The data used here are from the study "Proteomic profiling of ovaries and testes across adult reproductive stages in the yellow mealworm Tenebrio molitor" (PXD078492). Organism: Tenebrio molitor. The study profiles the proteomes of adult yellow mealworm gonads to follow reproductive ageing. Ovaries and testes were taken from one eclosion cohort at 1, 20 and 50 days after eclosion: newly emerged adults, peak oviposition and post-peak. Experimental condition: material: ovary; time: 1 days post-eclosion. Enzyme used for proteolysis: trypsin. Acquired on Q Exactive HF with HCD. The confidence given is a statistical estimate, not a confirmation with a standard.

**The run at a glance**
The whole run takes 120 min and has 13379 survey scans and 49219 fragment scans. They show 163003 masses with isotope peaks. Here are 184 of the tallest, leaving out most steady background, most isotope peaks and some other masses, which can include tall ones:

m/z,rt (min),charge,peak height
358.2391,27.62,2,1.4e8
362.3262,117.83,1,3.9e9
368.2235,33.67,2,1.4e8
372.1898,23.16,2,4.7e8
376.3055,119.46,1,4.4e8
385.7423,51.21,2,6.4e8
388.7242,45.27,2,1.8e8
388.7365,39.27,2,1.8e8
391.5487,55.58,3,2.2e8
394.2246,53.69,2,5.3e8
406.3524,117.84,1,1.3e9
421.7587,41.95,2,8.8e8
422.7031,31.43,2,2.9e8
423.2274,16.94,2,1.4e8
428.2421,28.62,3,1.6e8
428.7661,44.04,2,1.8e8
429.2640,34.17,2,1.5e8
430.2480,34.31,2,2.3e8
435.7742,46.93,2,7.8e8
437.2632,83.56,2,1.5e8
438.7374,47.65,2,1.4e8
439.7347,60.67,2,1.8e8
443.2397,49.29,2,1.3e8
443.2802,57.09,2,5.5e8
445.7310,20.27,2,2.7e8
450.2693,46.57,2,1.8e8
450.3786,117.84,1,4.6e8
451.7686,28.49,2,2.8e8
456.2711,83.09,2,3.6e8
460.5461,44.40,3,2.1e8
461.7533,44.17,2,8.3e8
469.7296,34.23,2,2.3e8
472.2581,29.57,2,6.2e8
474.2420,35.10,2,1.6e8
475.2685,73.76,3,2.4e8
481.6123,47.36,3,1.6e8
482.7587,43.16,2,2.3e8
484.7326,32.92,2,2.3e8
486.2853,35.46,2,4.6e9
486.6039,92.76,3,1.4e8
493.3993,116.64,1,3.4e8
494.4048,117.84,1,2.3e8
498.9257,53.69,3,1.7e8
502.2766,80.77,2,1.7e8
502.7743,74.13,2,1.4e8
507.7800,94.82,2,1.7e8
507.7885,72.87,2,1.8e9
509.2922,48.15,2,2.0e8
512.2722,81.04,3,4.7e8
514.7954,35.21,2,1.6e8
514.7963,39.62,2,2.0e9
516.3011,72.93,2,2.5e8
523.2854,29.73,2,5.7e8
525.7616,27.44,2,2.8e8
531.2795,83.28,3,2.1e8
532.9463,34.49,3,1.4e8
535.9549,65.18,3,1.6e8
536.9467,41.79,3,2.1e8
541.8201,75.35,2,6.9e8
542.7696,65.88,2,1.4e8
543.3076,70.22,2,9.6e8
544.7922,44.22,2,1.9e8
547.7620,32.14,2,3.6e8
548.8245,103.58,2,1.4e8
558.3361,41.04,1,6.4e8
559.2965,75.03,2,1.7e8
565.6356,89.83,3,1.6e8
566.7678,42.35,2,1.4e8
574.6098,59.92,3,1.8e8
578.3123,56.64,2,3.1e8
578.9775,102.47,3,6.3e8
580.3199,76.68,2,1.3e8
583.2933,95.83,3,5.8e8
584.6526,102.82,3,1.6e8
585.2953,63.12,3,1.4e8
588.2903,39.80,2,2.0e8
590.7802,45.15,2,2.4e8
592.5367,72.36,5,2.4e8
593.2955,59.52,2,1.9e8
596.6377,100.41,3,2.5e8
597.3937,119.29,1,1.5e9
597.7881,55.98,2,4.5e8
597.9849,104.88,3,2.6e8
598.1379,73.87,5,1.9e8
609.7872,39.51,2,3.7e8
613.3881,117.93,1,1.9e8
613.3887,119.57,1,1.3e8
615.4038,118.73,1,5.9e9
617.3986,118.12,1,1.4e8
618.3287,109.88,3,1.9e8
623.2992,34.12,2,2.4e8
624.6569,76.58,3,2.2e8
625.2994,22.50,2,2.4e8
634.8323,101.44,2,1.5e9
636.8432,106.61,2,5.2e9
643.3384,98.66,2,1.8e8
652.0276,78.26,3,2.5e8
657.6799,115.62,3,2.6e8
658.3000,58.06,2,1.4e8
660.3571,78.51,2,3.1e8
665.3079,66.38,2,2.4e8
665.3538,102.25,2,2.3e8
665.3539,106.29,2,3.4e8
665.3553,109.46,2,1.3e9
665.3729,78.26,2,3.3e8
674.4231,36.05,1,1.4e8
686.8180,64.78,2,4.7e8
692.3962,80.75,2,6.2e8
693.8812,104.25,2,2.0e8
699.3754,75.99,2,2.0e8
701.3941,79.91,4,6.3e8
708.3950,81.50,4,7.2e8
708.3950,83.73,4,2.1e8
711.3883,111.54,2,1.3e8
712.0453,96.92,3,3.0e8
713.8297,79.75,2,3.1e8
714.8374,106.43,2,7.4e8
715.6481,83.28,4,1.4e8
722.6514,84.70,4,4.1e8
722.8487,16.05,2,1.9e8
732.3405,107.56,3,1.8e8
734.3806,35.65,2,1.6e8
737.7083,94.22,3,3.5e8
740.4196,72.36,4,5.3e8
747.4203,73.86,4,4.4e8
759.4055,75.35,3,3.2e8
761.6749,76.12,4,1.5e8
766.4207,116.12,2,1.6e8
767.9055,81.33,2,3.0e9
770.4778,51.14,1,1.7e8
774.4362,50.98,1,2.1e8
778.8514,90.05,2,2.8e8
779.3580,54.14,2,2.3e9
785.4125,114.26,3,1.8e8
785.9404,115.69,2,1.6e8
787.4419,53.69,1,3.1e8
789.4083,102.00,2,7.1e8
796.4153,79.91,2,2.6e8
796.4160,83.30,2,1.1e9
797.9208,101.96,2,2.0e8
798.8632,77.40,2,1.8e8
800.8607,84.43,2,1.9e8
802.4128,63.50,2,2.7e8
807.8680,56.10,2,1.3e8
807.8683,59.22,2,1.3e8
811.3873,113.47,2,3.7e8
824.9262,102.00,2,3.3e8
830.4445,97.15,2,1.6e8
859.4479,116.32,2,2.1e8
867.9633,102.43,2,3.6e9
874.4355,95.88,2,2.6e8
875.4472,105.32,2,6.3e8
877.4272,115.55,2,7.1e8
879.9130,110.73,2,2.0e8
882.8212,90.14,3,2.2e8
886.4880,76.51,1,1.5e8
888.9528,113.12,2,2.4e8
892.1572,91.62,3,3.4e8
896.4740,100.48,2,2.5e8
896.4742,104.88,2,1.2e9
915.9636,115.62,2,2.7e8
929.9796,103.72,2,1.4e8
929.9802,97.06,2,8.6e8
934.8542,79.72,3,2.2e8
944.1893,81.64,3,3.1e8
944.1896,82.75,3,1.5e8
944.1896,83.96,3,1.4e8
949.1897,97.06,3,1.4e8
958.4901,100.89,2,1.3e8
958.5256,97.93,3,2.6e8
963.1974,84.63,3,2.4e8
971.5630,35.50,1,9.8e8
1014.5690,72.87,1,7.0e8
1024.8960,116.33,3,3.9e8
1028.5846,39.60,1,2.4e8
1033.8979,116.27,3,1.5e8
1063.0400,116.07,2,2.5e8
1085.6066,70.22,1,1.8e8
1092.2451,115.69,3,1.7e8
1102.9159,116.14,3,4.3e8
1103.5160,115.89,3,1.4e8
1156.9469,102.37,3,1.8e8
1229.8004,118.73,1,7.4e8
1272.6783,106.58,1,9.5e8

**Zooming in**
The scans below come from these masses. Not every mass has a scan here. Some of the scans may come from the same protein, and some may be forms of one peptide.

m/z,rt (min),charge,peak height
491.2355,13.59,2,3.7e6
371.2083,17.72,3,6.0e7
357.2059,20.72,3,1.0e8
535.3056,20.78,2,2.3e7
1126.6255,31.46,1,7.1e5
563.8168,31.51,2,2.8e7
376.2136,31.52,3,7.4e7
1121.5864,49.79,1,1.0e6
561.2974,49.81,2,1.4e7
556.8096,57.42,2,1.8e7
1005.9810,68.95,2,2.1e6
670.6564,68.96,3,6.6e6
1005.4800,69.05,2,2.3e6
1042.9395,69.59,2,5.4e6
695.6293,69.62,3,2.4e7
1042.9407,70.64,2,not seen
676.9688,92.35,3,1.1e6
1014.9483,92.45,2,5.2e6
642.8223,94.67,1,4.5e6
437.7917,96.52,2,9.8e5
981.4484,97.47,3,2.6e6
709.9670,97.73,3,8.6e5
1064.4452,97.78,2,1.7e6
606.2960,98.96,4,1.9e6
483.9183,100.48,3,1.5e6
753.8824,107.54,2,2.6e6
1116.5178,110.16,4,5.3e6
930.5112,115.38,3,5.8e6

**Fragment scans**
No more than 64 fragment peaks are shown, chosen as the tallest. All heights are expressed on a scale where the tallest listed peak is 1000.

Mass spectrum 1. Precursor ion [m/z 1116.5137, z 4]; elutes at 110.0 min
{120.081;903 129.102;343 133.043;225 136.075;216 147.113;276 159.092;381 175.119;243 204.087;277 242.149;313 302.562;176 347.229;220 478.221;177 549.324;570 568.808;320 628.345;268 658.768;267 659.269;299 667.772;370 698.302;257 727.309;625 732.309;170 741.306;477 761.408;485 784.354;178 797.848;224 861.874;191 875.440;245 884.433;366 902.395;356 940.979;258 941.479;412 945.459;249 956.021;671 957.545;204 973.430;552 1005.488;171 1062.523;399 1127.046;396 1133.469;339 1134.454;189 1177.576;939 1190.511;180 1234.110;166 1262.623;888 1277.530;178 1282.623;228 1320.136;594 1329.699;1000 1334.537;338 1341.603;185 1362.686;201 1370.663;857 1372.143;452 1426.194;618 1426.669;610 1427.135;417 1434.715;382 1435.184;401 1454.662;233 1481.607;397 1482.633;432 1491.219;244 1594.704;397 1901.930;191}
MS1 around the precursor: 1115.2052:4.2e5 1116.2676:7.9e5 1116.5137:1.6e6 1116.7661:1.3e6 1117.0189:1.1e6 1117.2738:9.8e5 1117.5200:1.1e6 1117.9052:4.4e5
Assignment: WGPHGYGFAC(+57.02)GSGFLQTDGLTENEISQNRPFYNPDTTSIK via the M+1 peak [0.65]; or WGPHGYGFAC(+57.02)GSGFLQ(+0.98)TDGLTENEISQNRPFYNPDTTSIK [0.35]
A deamidated peptide is hard to tell from a heavier isotope of the unmodified one.
Peaks accounted for (first sequence):
- imm F, 120.081
- y1-H2O, 129.102
- imm C(cam), 133.043
- imm Y, 136.075
- y1, 147.113
- imm W, 159.092
- LQ internal, 242.149
- y3, 347.229
- b4, 478.221
- y5, 549.324
- b13-H2O^2+, 658.768
- b13-H2O^2+ 13C, 659.269
- b13^2+, 667.772
- b6, 698.302
- b14-H2O^2+, 732.309
- b14^2+, 741.306
- y7, 761.408
- b15^2+, 797.848
- b16^2+, 861.874
- y8, 875.440
- y15^2+, 884.433
- b8, 902.395
- y16^2+, 940.979
- y16^2+ 13C, 941.479
- b9, 973.430
- y17^2+, 1005.488
- y18^2+, 1062.523
- y19^2+, 1127.046
- b10, 1133.469
- y20^2+, 1177.576
- y21^2+, 1234.110
- y22^2+, 1262.623
- b12, 1277.530
- y11, 1282.623
- y23^2+, 1320.136
- b13, 1334.537
- y24^2+, 1370.663
- y25-NH3^2+, 1426.194
- b14, 1481.607
- y26^2+, 1491.219
- b15, 1594.704

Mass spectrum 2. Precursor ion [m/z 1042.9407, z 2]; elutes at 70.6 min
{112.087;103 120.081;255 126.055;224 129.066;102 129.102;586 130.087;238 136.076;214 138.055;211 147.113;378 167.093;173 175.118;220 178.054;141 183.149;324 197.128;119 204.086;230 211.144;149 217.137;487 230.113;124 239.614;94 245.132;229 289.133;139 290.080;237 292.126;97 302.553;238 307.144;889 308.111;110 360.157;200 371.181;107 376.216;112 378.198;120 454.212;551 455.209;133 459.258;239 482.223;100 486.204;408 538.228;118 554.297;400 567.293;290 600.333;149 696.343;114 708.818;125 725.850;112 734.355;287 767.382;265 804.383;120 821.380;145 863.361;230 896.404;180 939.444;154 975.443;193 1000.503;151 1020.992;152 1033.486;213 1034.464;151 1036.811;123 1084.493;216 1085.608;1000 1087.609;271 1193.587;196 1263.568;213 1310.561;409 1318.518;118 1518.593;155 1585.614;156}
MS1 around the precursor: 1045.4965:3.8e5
Assignment: MLDSTNC(+57.02)TEHEAELFC(+57.02)K [0.99]
Peaks accounted for:
- imm F, 120.081
- y1-H2O, 129.102
- y1-NH3, 130.087
- y1, 147.113
- a2, 217.137
- b2, 245.132
- y2-H2O, 289.133
- y2, 307.144
- b3, 360.157
- y3, 454.212
- y4, 567.293
- y5, 696.343
- y6, 767.382
- y14^2+, 863.361
- y7, 896.404
- y8, 1033.486
- y10, 1263.568
- b11, 1318.518
- b13, 1518.593

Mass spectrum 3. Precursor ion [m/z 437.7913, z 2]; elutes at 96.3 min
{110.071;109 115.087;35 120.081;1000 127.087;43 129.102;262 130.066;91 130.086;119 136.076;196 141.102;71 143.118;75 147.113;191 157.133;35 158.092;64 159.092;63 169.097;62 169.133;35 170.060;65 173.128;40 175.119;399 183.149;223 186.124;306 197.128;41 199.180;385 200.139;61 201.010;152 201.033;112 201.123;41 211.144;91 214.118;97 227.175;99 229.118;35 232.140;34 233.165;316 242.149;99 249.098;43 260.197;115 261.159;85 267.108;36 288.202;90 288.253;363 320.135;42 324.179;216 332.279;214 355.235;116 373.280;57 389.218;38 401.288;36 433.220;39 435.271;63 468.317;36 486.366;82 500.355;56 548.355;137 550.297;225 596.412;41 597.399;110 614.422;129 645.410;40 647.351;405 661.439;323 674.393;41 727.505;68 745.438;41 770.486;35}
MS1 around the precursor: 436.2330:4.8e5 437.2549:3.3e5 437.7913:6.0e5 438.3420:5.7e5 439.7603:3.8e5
Assignment: FLQLLLK [0.99]
Peaks accounted for:
- imm F, 120.081
- y1-H2O, 129.102
- y1-NH3, 130.086
- y1, 147.113
- a2, 233.165
- y2, 260.197
- b2, 261.159
- LQL internal, 355.235
- y3, 373.280
- b3, 389.218
- LQLL internal, 468.317
- y4, 486.366
- y5-NH3, 597.399
- y5, 614.422
- y6, 727.505

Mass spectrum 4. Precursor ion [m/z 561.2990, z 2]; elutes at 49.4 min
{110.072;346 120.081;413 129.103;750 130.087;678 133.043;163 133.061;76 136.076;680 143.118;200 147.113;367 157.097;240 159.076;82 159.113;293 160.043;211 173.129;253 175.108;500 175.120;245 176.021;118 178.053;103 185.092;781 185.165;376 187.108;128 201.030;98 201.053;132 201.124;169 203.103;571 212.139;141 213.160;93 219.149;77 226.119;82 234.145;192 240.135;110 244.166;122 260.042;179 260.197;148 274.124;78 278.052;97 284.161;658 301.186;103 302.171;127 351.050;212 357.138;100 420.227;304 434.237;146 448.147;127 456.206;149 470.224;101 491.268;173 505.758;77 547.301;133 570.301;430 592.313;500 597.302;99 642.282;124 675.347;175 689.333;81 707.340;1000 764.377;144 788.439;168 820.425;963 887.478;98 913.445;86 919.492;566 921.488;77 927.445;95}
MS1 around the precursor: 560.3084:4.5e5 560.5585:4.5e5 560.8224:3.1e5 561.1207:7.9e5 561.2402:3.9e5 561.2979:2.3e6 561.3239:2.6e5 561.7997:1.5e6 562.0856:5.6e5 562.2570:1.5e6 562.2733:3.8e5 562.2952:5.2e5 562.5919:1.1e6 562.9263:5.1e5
Assignment: TTVIDTAC(+57.02)IK [0.99]
Peaks accounted for:
- y1-H2O, 129.103
- y1-NH3, 130.087
- imm C(cam), 133.043
- y1, 147.113
- TV-CO internal, 173.129
- a2, 175.108
- b2-H2O, 185.092
- VI-CO internal, 185.165
- TV internal, 201.124
- b2, 203.103
- VI internal, 213.160
- y2, 260.197
- C(+57.02)I internal, 274.124
- b3-H2O, 284.161
- b3, 302.171
- y3, 420.227
- DTAC(+57.02) internal, 448.147
- y4, 491.268
- y5, 592.313
- y6-H2O, 689.333
- y6, 707.340
- y7, 820.425
- y8, 919.492

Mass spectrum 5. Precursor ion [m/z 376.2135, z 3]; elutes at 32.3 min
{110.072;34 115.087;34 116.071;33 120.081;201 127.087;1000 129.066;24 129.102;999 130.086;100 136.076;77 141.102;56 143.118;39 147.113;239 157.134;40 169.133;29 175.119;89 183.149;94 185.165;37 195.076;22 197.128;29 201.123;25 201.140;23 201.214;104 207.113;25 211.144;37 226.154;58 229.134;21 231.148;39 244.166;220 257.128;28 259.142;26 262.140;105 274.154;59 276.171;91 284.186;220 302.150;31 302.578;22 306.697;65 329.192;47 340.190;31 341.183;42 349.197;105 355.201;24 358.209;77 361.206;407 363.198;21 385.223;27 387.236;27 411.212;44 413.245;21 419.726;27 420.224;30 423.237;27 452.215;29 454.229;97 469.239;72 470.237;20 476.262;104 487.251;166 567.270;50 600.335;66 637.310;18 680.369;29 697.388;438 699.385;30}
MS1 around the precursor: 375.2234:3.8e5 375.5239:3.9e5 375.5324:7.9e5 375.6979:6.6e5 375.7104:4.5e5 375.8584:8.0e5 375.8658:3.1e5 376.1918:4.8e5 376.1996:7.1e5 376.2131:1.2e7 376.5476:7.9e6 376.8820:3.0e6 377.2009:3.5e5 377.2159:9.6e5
Assignment: (+57.02)-PFKPIENPK [0.75]
Peaks accounted for:
- imm F, 120.081
- a1, 127.087
- y1-H2O, 129.102
- y1-NH3, 130.086
- y1, 147.113
- PI-CO internal, 183.149
- b3-NH3^2+, 207.113
- PI internal, 211.144
- y2-H2O, 226.154
- y2, 244.166
- a2, 274.154
- FK internal, 276.171
- b2, 302.150
- y6-H2O^2+, 340.190
- y3-NH3, 341.183
- y6^2+, 349.197
- y3, 358.209
- y7^2+, 413.245
- PIEN internal, 454.229
- y4-H2O, 469.239
- y4, 487.251
- y5, 600.335
- y6, 697.388

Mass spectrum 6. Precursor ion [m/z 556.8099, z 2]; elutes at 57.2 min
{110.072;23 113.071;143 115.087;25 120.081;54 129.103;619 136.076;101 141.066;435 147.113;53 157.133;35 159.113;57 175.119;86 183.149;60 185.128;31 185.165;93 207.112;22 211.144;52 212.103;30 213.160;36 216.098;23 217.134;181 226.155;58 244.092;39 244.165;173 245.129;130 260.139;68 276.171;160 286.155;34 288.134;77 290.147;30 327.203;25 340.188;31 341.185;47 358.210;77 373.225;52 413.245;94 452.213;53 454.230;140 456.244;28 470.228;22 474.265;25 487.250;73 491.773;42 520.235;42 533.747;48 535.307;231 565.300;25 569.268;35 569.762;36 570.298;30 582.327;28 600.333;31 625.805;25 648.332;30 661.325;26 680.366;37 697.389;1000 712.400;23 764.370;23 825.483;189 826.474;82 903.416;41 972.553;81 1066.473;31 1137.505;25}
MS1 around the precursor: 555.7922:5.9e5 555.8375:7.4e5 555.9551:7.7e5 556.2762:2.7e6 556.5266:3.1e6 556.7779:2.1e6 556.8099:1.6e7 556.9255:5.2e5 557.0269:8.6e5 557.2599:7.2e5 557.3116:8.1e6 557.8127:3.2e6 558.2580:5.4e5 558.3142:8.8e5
Assignment: (+43.01)-PFKPIENPK [0.90]
Peaks accounted for:
- a1, 113.071
- imm F, 120.081
- y1-H2O, 129.103
- b1, 141.066
- y1, 147.113
- PI-CO internal, 183.149
- PI internal, 211.144
- NP internal, 212.103
- EN-CO internal, 216.098
- y2-H2O, 226.155
- EN internal, 244.092
- y2, 244.165
- a2, 260.139
- FK internal, 276.171
- b2, 288.134
- y6-H2O^2+, 340.188
- y3-NH3, 341.185
- y3, 358.210
- FKP internal, 373.225
- y7^2+, 413.245
- PIEN internal, 454.230
- y4-NH3, 470.228
- y4, 487.250
- y5-H2O, 582.327
- y5, 600.333
- y6-NH3, 680.366
- y6, 697.389
- y7, 825.483
- y8, 972.553

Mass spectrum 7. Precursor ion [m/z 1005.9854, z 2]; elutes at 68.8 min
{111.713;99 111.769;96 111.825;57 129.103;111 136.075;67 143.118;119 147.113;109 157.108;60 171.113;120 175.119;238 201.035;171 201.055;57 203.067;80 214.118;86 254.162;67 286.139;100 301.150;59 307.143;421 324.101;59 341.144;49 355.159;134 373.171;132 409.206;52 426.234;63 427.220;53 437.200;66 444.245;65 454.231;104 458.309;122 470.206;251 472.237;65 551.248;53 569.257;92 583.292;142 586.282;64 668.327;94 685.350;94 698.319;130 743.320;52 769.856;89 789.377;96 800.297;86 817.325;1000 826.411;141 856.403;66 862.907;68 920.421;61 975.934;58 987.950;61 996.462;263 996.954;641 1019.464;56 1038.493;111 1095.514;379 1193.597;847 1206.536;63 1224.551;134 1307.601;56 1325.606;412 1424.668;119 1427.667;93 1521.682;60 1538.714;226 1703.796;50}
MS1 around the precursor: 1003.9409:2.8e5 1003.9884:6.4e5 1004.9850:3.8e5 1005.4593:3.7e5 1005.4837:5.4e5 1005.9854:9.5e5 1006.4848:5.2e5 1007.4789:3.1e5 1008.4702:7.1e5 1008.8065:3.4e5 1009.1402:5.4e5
Assignment: GLDSVNVTEGPDKDIYC(+57.02)K via the M+1 peak [0.90]
Peaks accounted for:
- y1-H2O, 129.103
- imm Y, 136.075
- a2, 143.118
- y1, 147.113
- b2, 171.113
- DS internal, 203.067
- VN internal, 214.118
- b3, 286.139
- SVN internal, 301.150
- y2, 307.143
- YC(+57.02) internal, 324.101
- b4-H2O, 355.159
- b4, 373.171
- a5, 444.245
- b5-H2O, 454.231
- y3, 470.206
- b5, 472.237
- b6-NH3, 569.257
- y4, 583.292
- b6, 586.282
- b7-NH3, 668.327
- b7, 685.350
- y5, 698.319
- y13^2+, 769.856
- y6, 826.411
- y15^2+, 862.907
- y16^2+, 920.421
- prec-H2O^2+, 996.462
- prec-NH3^2+, 996.954
- y8, 1038.493
- y9, 1095.514
- y10-H2O, 1206.536
- y10, 1224.551
- y11-H2O, 1307.601
- y11, 1325.606
- y12, 1424.668
- b14, 1427.667
- y13-NH3, 1521.682
- y13, 1538.714
- b16, 1703.796

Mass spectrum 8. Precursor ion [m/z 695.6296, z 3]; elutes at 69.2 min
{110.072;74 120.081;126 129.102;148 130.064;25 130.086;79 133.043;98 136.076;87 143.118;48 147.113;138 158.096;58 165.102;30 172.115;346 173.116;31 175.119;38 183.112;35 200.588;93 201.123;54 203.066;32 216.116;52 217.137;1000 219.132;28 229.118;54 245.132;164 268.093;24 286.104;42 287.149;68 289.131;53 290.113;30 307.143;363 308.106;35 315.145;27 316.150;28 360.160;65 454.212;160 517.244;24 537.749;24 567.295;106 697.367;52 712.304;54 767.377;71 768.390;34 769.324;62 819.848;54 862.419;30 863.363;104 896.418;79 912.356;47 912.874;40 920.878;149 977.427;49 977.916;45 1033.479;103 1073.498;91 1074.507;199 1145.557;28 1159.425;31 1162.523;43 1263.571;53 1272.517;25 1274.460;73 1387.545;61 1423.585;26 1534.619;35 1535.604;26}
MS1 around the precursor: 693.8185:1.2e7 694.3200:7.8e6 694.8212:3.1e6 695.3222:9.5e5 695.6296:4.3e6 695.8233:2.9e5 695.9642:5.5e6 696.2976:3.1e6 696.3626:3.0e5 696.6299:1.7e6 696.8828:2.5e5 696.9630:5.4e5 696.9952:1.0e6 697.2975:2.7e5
Same neutral mass as scan 2, in a different charge state. The peaks in common include that scan's y2, y3, y4, y6, y7, y8, y10 and y14^2+.
Assignment: MLDSTNC(+57.02)TEHEAELFC(+57.02)K [0.99]
Peaks accounted for:
- imm H, 110.072
- imm F, 120.081
- y1-H2O, 129.102
- y1-NH3, 130.086
- imm C(cam), 133.043
- y1, 147.113
- LD-CO internal, 201.123
- DS internal, 203.066
- a2, 217.137
- LD internal, 229.118
- b2, 245.132
- y2-H2O, 289.131
- y2, 307.143
- FC(+57.02) internal, 308.106
- LDS internal, 316.150
- b3, 360.160
- y3, 454.212
- y8^2+, 517.244
- y4, 567.295
- y11^2+, 712.304
- y6, 767.377
- y12^2+, 769.324
- y13^2+, 819.848
- y14^2+, 863.363
- y7, 896.418
- y15-NH3^2+, 912.356
- y15^2+, 920.878
- y16^2+, 977.427
- y8, 1033.479
- y9, 1162.523
- y10, 1263.571

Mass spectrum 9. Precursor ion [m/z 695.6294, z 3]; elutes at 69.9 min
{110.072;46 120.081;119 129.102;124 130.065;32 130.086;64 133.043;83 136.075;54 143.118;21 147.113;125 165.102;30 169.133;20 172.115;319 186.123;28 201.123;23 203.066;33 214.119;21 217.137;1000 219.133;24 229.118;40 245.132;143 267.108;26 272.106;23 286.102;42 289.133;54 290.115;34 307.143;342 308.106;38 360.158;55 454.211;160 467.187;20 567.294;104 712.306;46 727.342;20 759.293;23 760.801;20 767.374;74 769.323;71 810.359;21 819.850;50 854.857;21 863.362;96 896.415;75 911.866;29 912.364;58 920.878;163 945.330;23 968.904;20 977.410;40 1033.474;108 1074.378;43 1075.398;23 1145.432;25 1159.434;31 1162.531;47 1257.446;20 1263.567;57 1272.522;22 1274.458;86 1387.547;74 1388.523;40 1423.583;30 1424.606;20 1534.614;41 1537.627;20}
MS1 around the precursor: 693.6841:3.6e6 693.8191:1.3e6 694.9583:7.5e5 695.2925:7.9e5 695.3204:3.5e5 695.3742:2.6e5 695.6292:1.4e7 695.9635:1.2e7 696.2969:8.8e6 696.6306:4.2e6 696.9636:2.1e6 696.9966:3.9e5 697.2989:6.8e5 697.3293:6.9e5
The same neutral mass as scan 2, in a different charge state. The peaks in common include scan 2's y2, y3, y4, y6, y7, y8, y10 and y14^2+.
Assignment: MLDSTNC(+57.02)TEHEAELFC(+57.02)K [0.99]
Peaks accounted for:
- imm H, 110.072
- imm F, 120.081
- y1-H2O, 129.102
- y1-NH3, 130.086
- imm C(cam), 133.043
- y1, 147.113
- LD-CO internal, 201.123
- DS internal, 203.066
- a2, 217.137
- LD internal, 229.118
- b2, 245.132
- EH internal, 267.108
- y2-H2O, 289.133
- y2-NH3, 290.115
- y2, 307.143
- FC(+57.02) internal, 308.106
- b3, 360.158
- y3, 454.211
- EHEA internal, 467.187
- y4, 567.294
- y11^2+, 712.306
- y12-NH3^2+, 760.801
- y6, 767.374
- y12^2+, 769.323
- y13^2+, 819.850
- y14-NH3^2+, 854.857
- y14^2+, 863.362
- y7, 896.415
- y15-H2O^2+, 911.866
- y15-NH3^2+, 912.364
- y15^2+, 920.878
- y16-NH3^2+, 968.904
- y16^2+, 977.410
- y8, 1033.474
- y9, 1162.531
- y10, 1263.567
- y11, 1423.583
- y12, 1537.627

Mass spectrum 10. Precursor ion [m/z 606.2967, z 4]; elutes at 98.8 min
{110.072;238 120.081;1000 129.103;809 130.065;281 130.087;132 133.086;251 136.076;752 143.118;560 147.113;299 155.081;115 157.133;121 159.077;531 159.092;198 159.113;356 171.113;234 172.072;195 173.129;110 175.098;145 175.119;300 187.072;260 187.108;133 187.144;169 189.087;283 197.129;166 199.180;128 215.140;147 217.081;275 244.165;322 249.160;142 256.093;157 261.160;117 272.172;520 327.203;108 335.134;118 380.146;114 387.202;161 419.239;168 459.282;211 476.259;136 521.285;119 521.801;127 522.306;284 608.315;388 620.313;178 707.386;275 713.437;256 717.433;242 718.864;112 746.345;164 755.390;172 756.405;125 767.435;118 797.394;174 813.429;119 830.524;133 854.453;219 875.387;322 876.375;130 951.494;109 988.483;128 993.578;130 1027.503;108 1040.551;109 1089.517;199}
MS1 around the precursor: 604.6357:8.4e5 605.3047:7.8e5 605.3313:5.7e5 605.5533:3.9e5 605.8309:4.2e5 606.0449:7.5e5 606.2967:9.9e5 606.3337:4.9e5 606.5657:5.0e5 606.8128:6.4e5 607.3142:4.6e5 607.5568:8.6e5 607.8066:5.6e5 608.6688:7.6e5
Assignment: none found

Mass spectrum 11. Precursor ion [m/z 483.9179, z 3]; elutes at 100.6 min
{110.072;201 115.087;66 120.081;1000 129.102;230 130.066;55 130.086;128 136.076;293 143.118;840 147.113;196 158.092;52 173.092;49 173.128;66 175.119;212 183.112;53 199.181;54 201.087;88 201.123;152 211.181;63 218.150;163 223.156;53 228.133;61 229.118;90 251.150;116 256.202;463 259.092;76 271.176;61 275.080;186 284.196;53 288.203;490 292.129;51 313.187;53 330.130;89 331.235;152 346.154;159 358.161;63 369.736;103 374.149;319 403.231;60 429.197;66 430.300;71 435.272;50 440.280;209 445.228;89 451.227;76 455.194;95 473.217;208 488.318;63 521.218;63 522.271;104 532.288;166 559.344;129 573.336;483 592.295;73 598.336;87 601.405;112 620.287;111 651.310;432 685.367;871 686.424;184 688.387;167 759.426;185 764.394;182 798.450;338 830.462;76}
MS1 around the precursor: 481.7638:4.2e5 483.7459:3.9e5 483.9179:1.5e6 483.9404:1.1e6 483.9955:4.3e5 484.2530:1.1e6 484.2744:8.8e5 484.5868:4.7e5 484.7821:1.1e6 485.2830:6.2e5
Assignment: C(+57.02)GGVVFAAEEVLAK [0.99]
Peaks accounted for:
- imm F, 120.081
- y1-H2O, 129.102
- y1-NH3, 130.086
- y1, 147.113
- y2-NH3, 201.123
- y2, 218.150
- b3, 275.080
- VLA internal, 284.196
- GGVV internal, 313.187
- AEE internal, 330.130
- y3, 331.235
- a4, 346.154
- EEV internal, 358.161
- b4, 374.149
- AEEV internal, 429.197
- y4, 430.300
- b5, 473.217
- y5, 559.344
- b6, 620.287
- y6, 688.387
- y7, 759.426
- y8, 830.462
Apparently also in the isolation window: HLEAAEILGIDIR, charge 3, m/z 483.94; its peaks: y1 175.119, b2 251.150, y2 288.203, y3 403.231, b4 451.227, b5 522.271, y5 573.336, b6 651.310, y6 686.424, b7 764.394

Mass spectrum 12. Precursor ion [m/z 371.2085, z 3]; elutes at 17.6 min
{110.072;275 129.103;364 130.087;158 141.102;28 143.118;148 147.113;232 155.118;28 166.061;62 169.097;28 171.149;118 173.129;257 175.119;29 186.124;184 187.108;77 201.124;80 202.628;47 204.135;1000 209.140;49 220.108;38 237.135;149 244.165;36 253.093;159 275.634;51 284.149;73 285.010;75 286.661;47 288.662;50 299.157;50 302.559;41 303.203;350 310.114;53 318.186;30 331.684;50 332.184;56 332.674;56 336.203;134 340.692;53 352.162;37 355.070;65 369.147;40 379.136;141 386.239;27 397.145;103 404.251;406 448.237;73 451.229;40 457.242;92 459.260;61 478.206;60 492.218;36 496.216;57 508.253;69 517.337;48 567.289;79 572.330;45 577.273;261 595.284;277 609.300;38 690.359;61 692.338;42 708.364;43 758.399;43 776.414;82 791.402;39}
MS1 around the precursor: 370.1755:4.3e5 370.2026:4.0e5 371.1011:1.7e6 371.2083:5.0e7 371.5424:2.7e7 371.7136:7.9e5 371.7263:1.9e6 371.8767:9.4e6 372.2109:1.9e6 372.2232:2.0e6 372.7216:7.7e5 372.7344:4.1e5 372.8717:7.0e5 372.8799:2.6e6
Assignment: no peptide assigned

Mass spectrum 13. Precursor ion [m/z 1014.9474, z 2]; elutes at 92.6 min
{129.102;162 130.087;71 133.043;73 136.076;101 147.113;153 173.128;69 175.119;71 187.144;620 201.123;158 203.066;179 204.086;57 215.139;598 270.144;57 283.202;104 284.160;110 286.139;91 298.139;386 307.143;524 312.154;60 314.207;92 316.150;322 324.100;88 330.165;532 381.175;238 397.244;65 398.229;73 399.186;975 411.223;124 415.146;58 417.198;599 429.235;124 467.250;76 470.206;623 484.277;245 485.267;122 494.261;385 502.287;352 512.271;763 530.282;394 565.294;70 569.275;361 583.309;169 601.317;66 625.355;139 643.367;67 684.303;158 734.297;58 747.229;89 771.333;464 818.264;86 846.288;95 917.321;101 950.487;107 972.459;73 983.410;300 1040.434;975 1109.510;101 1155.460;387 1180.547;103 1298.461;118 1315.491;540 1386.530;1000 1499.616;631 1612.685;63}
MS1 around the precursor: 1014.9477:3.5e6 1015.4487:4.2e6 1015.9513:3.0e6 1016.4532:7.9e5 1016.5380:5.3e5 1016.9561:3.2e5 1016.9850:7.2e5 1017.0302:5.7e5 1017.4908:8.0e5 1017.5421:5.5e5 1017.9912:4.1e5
Assignment: TLDSIIAC(+57.02)DGPDSDVYC(+57.02)K [0.99]
Peaks accounted for:
- y1-H2O, 129.102
- y1-NH3, 130.087
- imm C(cam), 133.043
- imm Y, 136.076
- y1, 147.113
- SI-CO internal, 173.128
- a2, 187.144
- SI internal, 201.123
- DS internal, 203.066
- b2, 215.139
- LDS-H2O internal, 298.139
- y2, 307.143
- b3-H2O, 312.154
- SII internal, 314.207
- LDS internal, 316.150
- YC(+57.02) internal, 324.100
- b3, 330.165
- b4-H2O, 399.186
- PDSD internal, 415.146
- b4, 417.198
- LDSI internal, 429.235
- y3, 470.206
- a5, 502.287
- b5-H2O, 512.271
- b5, 530.282
- y4, 569.275
- b6-H2O, 625.355
- b6, 643.367
- y5, 684.303
- y6, 771.333
- y8, 983.410
- y9, 1040.434
- y10, 1155.460
- y11-NH3, 1298.461
- y11, 1315.491
- y12, 1386.530
- y13, 1499.616
- y14, 1612.685

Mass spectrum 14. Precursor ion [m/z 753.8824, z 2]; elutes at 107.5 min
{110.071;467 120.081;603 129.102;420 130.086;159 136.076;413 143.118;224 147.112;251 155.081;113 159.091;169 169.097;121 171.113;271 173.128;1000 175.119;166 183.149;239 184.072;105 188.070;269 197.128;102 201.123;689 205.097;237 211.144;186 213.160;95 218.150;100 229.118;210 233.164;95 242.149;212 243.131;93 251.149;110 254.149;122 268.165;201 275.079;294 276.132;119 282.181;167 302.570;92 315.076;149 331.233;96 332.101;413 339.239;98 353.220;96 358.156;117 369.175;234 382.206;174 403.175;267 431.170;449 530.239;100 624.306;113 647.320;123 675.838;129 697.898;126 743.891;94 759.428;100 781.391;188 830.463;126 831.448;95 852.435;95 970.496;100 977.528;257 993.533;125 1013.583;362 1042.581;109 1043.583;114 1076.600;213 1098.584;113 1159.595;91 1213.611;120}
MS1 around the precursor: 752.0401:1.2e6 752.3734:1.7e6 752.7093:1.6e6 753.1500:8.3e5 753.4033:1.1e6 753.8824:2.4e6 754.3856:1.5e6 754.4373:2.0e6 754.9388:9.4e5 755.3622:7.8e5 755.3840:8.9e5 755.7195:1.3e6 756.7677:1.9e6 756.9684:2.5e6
Against scan 11, the neutral mass is about 57.02 Da heavier. The peaks in common include scan 11's y1, y2, y3, y7 and y8. Shifted by that mass: that scan's b3 to 332.101, b4 to 431.170, b5 to 530.239.
Assignment: (+57.02)-C(+57.02)GGVVFAAEEVLAK [0.70]
Peaks accounted for:
- imm F, 120.081
- y1-H2O, 129.102
- y1-NH3, 130.086
- y1, 147.112
- y2-NH3, 201.123
- y2, 218.150
- b2, 275.079
- y3, 331.233
- b3, 332.101
- a4, 403.175
- b4, 431.170
- b5, 530.239
- y7, 759.428
- y8, 830.463
- y9, 977.528
- y10, 1076.600

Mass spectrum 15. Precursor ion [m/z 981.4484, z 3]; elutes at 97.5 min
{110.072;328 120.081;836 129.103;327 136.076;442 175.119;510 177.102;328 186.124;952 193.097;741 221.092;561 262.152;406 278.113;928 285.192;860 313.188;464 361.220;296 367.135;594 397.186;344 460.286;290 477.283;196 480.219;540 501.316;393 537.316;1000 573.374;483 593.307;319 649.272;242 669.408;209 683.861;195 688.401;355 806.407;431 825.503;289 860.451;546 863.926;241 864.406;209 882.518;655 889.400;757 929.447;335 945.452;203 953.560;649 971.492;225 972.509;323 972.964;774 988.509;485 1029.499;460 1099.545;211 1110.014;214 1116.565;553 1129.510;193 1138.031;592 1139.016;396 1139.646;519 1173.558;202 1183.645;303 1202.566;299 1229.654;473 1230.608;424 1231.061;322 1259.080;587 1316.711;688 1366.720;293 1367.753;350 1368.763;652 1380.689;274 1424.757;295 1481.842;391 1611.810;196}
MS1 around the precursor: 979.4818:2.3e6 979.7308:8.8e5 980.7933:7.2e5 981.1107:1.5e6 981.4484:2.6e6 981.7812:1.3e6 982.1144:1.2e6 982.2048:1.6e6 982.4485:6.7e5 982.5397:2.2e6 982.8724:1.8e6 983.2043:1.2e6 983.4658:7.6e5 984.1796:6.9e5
Assignment: GYGFGGGAGC(+57.02)LSMDTGSHLQQGDDIVVSR via the M+1 peak [0.99]
Peaks accounted for:
- imm H, 110.072
- imm F, 120.081
- imm Y, 136.076
- y1, 175.119
- a2, 193.097
- b2, 221.092
- y2, 262.152
- b3, 278.113
- y3, 361.220
- y4, 460.286
- y5, 573.374
- b8-H2O, 649.272
- y12^2+, 683.861
- y6, 688.401
- y15^2+, 806.407
- y8, 860.451
- y16^2+, 863.926
- y17^2+, 929.447
- y9-NH3, 971.492
- y18^2+, 972.964
- y9, 988.509
- y19^2+, 1029.499
- y10-NH3, 1099.545
- y10, 1116.565
- y21-NH3^2+, 1129.510
- y21^2+, 1138.031
- y22^2+, 1173.558
- y11, 1229.654
- y25^2+, 1259.080
- y12, 1366.720
- y15, 1611.810

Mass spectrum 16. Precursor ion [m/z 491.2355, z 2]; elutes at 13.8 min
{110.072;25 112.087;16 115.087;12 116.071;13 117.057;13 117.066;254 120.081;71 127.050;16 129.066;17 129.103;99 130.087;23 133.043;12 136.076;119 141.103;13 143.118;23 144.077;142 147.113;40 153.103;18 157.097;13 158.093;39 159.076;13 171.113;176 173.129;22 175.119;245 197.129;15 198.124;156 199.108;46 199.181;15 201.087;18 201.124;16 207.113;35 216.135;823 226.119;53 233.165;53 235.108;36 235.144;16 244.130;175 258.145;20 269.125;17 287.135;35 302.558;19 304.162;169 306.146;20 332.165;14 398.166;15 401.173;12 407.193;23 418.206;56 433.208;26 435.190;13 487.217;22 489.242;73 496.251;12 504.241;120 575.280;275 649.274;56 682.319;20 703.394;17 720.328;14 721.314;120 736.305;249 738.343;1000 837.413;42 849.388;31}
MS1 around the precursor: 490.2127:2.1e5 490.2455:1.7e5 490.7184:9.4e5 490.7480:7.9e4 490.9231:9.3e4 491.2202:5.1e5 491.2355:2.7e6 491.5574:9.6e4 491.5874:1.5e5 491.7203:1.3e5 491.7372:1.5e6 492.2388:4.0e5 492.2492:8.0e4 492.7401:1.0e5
Assignment: (+57.02)-SVYAAEER [0.85]
Peaks accounted for:
- imm R-NH3, 112.087
- a1, 117.066
- imm Y, 136.076
- y1-NH3, 158.093
- y1, 175.119
- AE internal, 201.087
- YA-CO internal, 207.113
- a2, 216.135
- b2-H2O, 226.119
- YA internal, 235.108
- b2, 244.130
- y2-NH3, 287.135
- y2, 304.162
- YAA internal, 306.146
- b3, 407.193
- y3, 433.208
- YAAE internal, 435.190
- y4-NH3, 487.217
- y4, 504.241
- y5, 575.280
- y6-H2O, 720.328
- y6-NH3, 721.314
- y6, 738.343
- y7, 837.413

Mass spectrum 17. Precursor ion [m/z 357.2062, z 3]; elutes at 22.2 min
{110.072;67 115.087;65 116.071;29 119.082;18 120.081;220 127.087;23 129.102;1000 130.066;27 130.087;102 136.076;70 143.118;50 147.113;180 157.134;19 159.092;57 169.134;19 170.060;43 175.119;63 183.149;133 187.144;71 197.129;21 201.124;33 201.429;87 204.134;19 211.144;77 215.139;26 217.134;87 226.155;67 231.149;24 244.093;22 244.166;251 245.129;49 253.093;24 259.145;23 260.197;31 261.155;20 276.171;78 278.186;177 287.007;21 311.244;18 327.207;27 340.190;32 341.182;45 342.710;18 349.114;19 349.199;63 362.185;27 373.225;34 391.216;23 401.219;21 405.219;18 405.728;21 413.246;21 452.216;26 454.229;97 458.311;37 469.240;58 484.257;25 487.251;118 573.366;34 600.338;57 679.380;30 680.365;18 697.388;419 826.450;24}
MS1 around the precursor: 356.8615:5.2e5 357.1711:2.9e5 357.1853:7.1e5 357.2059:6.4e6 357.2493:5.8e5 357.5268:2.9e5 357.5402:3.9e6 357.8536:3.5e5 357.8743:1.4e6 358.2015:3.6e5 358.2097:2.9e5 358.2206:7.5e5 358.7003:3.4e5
Against scan 6, the neutral mass is about 43.01 Da lighter. Recurring here: that scan's y1, y2, y4, y5, y6 and y7^2+. Moved by the same mass: scan 6's b2 to 245.129.
Assignment: PFKPIENPK [0.99]
Peaks accounted for:
- imm F, 120.081
- y1-H2O, 129.102
- y1-NH3, 130.087
- y1, 147.113
- a2, 217.134
- y2-H2O, 226.155
- y2, 244.166
- b2, 245.129
- y6-H2O^2+, 340.190
- y3-NH3, 341.182
- y6^2+, 349.199
- b3, 373.225
- b7-NH3^2+, 405.219
- y7^2+, 413.246
- PIEN internal, 454.229
- y4-H2O, 469.240
- y4, 487.251
- y5, 600.338
- y6-H2O, 679.380
- y6-NH3, 680.365
- y6, 697.388
- b7, 826.450

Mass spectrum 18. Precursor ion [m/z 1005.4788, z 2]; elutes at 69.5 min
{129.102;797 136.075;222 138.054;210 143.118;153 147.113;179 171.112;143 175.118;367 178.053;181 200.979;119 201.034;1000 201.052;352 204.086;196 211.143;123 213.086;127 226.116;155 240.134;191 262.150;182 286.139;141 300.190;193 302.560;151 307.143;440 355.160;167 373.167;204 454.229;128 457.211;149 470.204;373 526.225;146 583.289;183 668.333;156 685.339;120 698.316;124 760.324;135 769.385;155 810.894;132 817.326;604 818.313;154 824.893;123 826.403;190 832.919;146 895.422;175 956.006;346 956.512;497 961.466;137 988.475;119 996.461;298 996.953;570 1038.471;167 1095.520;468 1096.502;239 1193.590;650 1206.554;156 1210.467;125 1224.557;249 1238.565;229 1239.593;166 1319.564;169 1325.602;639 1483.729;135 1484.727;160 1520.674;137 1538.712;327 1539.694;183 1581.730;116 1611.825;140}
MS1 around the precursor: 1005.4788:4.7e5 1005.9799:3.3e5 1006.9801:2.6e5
Assignment: GLDSVNVTEGPDKDIYC(+57.02)K [0.99]
Peaks accounted for:
- y1-H2O, 129.102
- imm Y, 136.075
- a2, 143.118
- y1, 147.113
- b2, 171.112
- b3, 286.139
- y2, 307.143
- b4-H2O, 355.160
- b4, 373.167
- b5-H2O, 454.229
- y3, 470.204
- y4, 583.289
- b7-NH3, 668.333
- y5, 698.316
- y6, 826.403
- prec-H2O^2+, 996.461
- prec-NH3^2+, 996.953
- y9, 1095.520
- y10-H2O, 1206.554
- y10, 1224.557
- y11, 1325.602
- y13, 1538.712

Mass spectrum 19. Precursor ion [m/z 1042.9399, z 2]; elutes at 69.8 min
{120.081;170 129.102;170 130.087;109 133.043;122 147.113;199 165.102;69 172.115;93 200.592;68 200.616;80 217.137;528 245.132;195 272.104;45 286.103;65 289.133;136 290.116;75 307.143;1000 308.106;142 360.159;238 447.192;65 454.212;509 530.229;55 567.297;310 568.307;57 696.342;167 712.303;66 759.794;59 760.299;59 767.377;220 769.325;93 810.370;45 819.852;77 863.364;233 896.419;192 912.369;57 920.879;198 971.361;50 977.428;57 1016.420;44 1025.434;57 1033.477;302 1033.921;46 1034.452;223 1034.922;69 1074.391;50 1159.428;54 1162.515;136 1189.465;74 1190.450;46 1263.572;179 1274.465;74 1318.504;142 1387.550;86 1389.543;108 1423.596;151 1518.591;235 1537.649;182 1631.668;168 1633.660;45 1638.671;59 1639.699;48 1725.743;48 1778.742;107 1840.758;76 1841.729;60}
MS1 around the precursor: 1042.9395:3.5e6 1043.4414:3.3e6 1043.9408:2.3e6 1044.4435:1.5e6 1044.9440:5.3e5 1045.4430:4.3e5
The same neutral mass as scan 9, at another charge and at about the same time. Shared peaks include scan 9's y11, y11^2+, y12, y12^2+, y13^2+, y14^2+, y15^2+ and y16^2+.
Assignment: MLDSTNC(+57.02)TEHEAELFC(+57.02)K [0.99]
Peaks accounted for:
- imm F, 120.081
- y1-H2O, 129.102
- y1-NH3, 130.087
- imm C(cam), 133.043
- y1, 147.113
- a2, 217.137
- b2, 245.132
- y2-H2O, 289.133
- y2-NH3, 290.116
- y2, 307.143
- FC(+57.02) internal, 308.106
- b3, 360.159
- b4, 447.192
- y3, 454.212
- b5-H2O, 530.229
- y4, 567.297
- y5, 696.342
- y11^2+, 712.303
- b13^2+, 759.794
- b13^2+ 13C, 760.299
- y6, 767.377
- y12^2+, 769.325
- y13^2+, 819.852
- y14^2+, 863.364
- y7, 896.419
- y15-NH3^2+, 912.369
- y15^2+, 920.879
- y16^2+, 977.428
- y8, 1033.477
- y9, 1162.515
- b10, 1189.465
- y10, 1263.572
- b11, 1318.504
- b12, 1389.543
- y11, 1423.596
- b13, 1518.591
- y12, 1537.649
- b14, 1631.668
- b15, 1778.742
- y15, 1840.758

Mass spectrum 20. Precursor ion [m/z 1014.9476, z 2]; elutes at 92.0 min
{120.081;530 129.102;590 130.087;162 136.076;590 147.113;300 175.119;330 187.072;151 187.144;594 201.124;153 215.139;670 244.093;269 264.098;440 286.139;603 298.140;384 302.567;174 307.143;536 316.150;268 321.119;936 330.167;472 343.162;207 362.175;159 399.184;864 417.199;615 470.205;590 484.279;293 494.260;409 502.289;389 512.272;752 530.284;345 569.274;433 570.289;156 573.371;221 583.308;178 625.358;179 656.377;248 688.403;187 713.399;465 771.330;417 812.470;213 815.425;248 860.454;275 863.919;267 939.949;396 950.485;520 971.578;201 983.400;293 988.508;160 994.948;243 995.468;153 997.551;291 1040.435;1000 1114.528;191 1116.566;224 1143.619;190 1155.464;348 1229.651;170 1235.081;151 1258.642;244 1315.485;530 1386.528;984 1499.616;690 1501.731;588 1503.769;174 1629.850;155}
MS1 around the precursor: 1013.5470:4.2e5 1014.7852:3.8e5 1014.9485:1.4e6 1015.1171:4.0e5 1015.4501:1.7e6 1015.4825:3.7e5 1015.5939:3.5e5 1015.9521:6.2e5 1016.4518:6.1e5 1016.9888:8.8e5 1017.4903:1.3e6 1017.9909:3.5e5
Same precursor as scan 13. Shared peaks include scan 13's y4, y6, y8, y9, y10, y11, y12 and y13.
Assignment: TLDSIIAC(+57.02)DGPDSDVYC(+57.02)K [0.99]
Peaks accounted for:
- y1-H2O, 129.102
- y1-NH3, 130.087
- imm Y, 136.076
- y1, 147.113
- a2, 187.144
- SI internal, 201.124
- b2, 215.139
- LDS-H2O internal, 298.140
- y2, 307.143
- LDS internal, 316.150
- b3, 330.167
- b4-H2O, 399.184
- b4, 417.199
- y3, 470.205
- a5, 502.289
- b5-H2O, 512.272
- b5, 530.284
- y4, 569.274
- b6-H2O, 625.358
- y6, 771.330
- y8, 983.400
- y9, 1040.435
- y10, 1155.464
- y11, 1315.485
- y12, 1386.528
- y13, 1499.616

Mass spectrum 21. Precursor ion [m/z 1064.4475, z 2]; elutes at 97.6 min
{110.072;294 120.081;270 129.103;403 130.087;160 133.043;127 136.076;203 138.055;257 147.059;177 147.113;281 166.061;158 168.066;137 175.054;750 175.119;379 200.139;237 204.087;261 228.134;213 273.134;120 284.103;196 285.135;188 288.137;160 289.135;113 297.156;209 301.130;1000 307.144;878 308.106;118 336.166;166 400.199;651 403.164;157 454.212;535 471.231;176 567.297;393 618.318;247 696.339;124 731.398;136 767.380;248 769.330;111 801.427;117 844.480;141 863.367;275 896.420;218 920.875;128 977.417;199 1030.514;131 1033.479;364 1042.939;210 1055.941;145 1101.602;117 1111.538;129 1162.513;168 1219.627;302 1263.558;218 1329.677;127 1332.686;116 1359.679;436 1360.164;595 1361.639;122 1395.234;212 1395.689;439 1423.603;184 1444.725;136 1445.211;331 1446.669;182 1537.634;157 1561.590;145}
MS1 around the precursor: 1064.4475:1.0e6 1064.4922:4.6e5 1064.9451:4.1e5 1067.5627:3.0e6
Relative to scan 8, this peptide measures about 43.01 Da heavier. Recurring here: that scan's y7, y8, y9, y10, y12^2+, y14^2+, y15^2+ and y16^2+. Moved by the same mass: scan 8's b2 to 288.137, b3 to 403.164.
Assignment: (+43.01)-MLDSTNC(+57.02)TEHEAELFC(+57.02)K [0.90]
Peaks accounted for:
- imm H, 110.072
- imm F, 120.081
- y1-H2O, 129.103
- y1-NH3, 130.087
- imm C(cam), 133.043
- a1, 147.059
- y1, 147.113
- b1, 175.054
- b2, 288.137
- y2-H2O, 289.135
- y2, 307.144
- FC(+57.02) internal, 308.106
- b3, 403.164
- y3, 454.212
- y4, 567.297
- y5, 696.339
- y6, 767.380
- y12^2+, 769.330
- y14^2+, 863.367
- y7, 896.420
- y15^2+, 920.875
- y16^2+, 977.417
- y8, 1033.479
- prec-NH3^2+, 1055.941
- y9, 1162.513
- y10, 1263.558
- y11, 1423.603
- y12, 1537.634
- b13, 1561.590

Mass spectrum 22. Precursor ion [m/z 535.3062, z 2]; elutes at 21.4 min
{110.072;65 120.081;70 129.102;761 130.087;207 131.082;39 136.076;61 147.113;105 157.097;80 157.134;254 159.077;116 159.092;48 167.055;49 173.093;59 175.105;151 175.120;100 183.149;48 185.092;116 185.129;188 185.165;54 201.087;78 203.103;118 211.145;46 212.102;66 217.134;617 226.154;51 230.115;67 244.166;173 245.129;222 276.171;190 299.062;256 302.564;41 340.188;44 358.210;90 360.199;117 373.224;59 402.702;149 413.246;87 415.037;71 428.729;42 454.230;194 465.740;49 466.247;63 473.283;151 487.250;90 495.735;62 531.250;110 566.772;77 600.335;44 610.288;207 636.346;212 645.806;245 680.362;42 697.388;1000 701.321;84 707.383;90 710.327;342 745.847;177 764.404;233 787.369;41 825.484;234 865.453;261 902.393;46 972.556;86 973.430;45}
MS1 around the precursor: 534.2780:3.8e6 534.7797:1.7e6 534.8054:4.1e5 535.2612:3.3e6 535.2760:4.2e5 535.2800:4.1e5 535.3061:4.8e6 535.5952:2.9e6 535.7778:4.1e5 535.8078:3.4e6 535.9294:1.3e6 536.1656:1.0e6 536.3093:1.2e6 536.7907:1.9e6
The same neutral mass as scan 17, at another charge. Shared peaks include that scan's b2, b3, y1, y2, y4, y5, y6 and y7^2+.
Assignment: PFKPIENPK [0.99]
Peaks accounted for:
- imm F, 120.081
- y1-H2O, 129.102
- y1-NH3, 130.087
- y1, 147.113
- a2, 217.134
- y2-H2O, 226.154
- y2, 244.166
- b2, 245.129
- PIE internal, 340.188
- y3, 358.210
- b3, 373.224
- y7^2+, 413.246
- PIEN internal, 454.230
- y4, 487.250
- y5, 600.335
- y6-NH3, 680.362
- y6, 697.388
- y7, 825.484
- y8, 972.556
Apparently also in the isolation window: TTTGAYIANR, charge 2, m/z 534.28; its peaks: y1 175.120, b2 203.103, y3 360.199, y4 473.283, y5 636.346, y6 707.383, y7 764.404, y8 865.453

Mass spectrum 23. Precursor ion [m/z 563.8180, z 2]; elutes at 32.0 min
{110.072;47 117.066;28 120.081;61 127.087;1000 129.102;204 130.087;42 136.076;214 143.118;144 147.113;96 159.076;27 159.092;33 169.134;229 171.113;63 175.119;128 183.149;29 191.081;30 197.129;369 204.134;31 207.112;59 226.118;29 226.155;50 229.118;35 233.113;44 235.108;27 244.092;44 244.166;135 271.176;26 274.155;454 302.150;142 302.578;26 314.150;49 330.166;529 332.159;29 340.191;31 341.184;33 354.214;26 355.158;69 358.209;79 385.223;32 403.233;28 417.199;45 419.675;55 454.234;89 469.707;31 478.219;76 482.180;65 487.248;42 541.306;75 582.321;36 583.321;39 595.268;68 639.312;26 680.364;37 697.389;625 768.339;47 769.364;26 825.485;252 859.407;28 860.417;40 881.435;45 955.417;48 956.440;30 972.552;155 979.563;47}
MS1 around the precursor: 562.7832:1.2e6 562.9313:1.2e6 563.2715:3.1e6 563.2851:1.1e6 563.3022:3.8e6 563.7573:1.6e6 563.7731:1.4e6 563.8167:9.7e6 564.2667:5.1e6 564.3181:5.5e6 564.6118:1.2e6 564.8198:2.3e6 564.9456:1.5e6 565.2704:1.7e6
Against scan 22, this peptide measures about 57.02 Da heavier. Shared peaks include that scan's y1, y2, y3, y4, y6, y7 and y8. Moved by the same mass: scan 22's b2 to 302.150.
Assignment: (+57.02)-PFKPIENPK [0.90]
Peaks accounted for:
- imm F, 120.081
- a1, 127.087
- y1-H2O, 129.102
- y1-NH3, 130.087
- y1, 147.113
- y2-H2O, 226.155
- EN internal, 244.092
- y2, 244.166
- a2, 274.155
- b2, 302.150
- y6-H2O^2+, 340.191
- y3-NH3, 341.184
- y3, 358.209
- y4, 487.248
- y5-H2O, 582.321
- y6-NH3, 680.364
- y6, 697.389
- y7, 825.485
- y8, 972.552

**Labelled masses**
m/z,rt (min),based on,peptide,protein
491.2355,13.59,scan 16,(+57.02)-SVYAAEER,LIM zinc-binding domain-containing protein (A0A8J6L7Q2)
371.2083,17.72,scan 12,unlabelled,-
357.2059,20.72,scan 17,PFKPIENPK,LIM zinc-binding domain-containing protein (A0A8J6L7Q2)
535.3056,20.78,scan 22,PFKPIENPK,LIM zinc-binding domain-containing protein (A0A8J6L7Q2)
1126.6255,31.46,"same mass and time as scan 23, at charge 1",(+57.02)-PFKPIENPK,LIM zinc-binding domain-containing protein (A0A8J6L7Q2)
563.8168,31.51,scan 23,(+57.02)-PFKPIENPK,LIM zinc-binding domain-containing protein (A0A8J6L7Q2)
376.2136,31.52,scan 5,(+57.02)-PFKPIENPK (uncertain),"LIM zinc-binding domain-containing protein (A0A8J6L7Q2), if the peptide is right"
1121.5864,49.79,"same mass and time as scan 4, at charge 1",TTVIDTAC(+57.02)IK,LIM zinc-binding domain-containing protein (A0A8J6L7Q2)
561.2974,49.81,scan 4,TTVIDTAC(+57.02)IK,LIM zinc-binding domain-containing protein (A0A8J6L7Q2)
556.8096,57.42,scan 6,(+43.01)-PFKPIENPK,LIM zinc-binding domain-containing protein (A0A8J6L7Q2)
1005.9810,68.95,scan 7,GLDSVNVTEGPDKDIYC(+57.02)K via the M+1 peak,LIM zinc-binding domain-containing protein (A0A8J6L7Q2)
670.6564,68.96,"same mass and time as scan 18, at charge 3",GLDSVNVTEGPDKDIYC(+57.02)K,LIM zinc-binding domain-containing protein (A0A8J6L7Q2)
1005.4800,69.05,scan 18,GLDSVNVTEGPDKDIYC(+57.02)K,LIM zinc-binding domain-containing protein (A0A8J6L7Q2)
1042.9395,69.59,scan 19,MLDSTNC(+57.02)TEHEAELFC(+57.02)K,LIM zinc-binding domain-containing protein (A0A8J6L7Q2)
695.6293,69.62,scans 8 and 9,MLDSTNC(+57.02)TEHEAELFC(+57.02)K,LIM zinc-binding domain-containing protein (A0A8J6L7Q2)
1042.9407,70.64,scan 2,MLDSTNC(+57.02)TEHEAELFC(+57.02)K,LIM zinc-binding domain-containing protein (A0A8J6L7Q2)
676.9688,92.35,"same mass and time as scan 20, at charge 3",TLDSIIAC(+57.02)DGPDSDVYC(+57.02)K,LIM zinc-binding domain-containing protein (A0A8J6L7Q2)
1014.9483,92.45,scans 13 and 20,TLDSIIAC(+57.02)DGPDSDVYC(+57.02)K,LIM zinc-binding domain-containing protein (A0A8J6L7Q2)
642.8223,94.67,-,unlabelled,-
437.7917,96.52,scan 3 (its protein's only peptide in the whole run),FLQLLLK,Aldehyde dehydrogenase domain-containing protein (A0A8J6L9X7) (rests on one peptide)
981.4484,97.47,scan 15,GYGFGGGAGC(+57.02)LSMDTGSHLQQGDDIVVSR via the M+1 peak,LIM zinc-binding domain-containing protein (A0A8J6L7Q2)
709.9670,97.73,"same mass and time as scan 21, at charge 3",(+43.01)-MLDSTNC(+57.02)TEHEAELFC(+57.02)K,LIM zinc-binding domain-containing protein (A0A8J6L7Q2)
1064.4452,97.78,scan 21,(+43.01)-MLDSTNC(+57.02)TEHEAELFC(+57.02)K,LIM zinc-binding domain-containing protein (A0A8J6L7Q2)
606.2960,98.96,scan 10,unlabelled,-
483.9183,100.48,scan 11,C(+57.02)GGVVFAAEEVLAK,LIM zinc-binding domain-containing protein (A0A8J6L7Q2)
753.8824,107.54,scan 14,(+57.02)-C(+57.02)GGVVFAAEEVLAK (uncertain),"LIM zinc-binding domain-containing protein (A0A8J6L7Q2), if the peptide is right"
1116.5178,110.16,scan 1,WGPHGYGFAC(+57.02)GSGFLQTDGLTENEISQNRPFYNPDTTSIK via the M+1 peak (uncertain),LIM zinc-binding domain-containing protein (A0A8J6L7Q2)
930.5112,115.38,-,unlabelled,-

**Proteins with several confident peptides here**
- Scans 1, 2, 4, 6, 7, 8, 9, 11, 13, 15, 16, 17, 18, 19, 20, 21, 22 and 23: 9 peptides of LIM zinc-binding domain-containing protein (GEV33_013771, A0A8J6L7Q2). These scans cover residues 2-10, 17-24, 50-66, 77-105, 155-172, 262-271, 281-294, 311-328 and 335-374 of its 553 residues. Scans 5 and 14 may belong here too.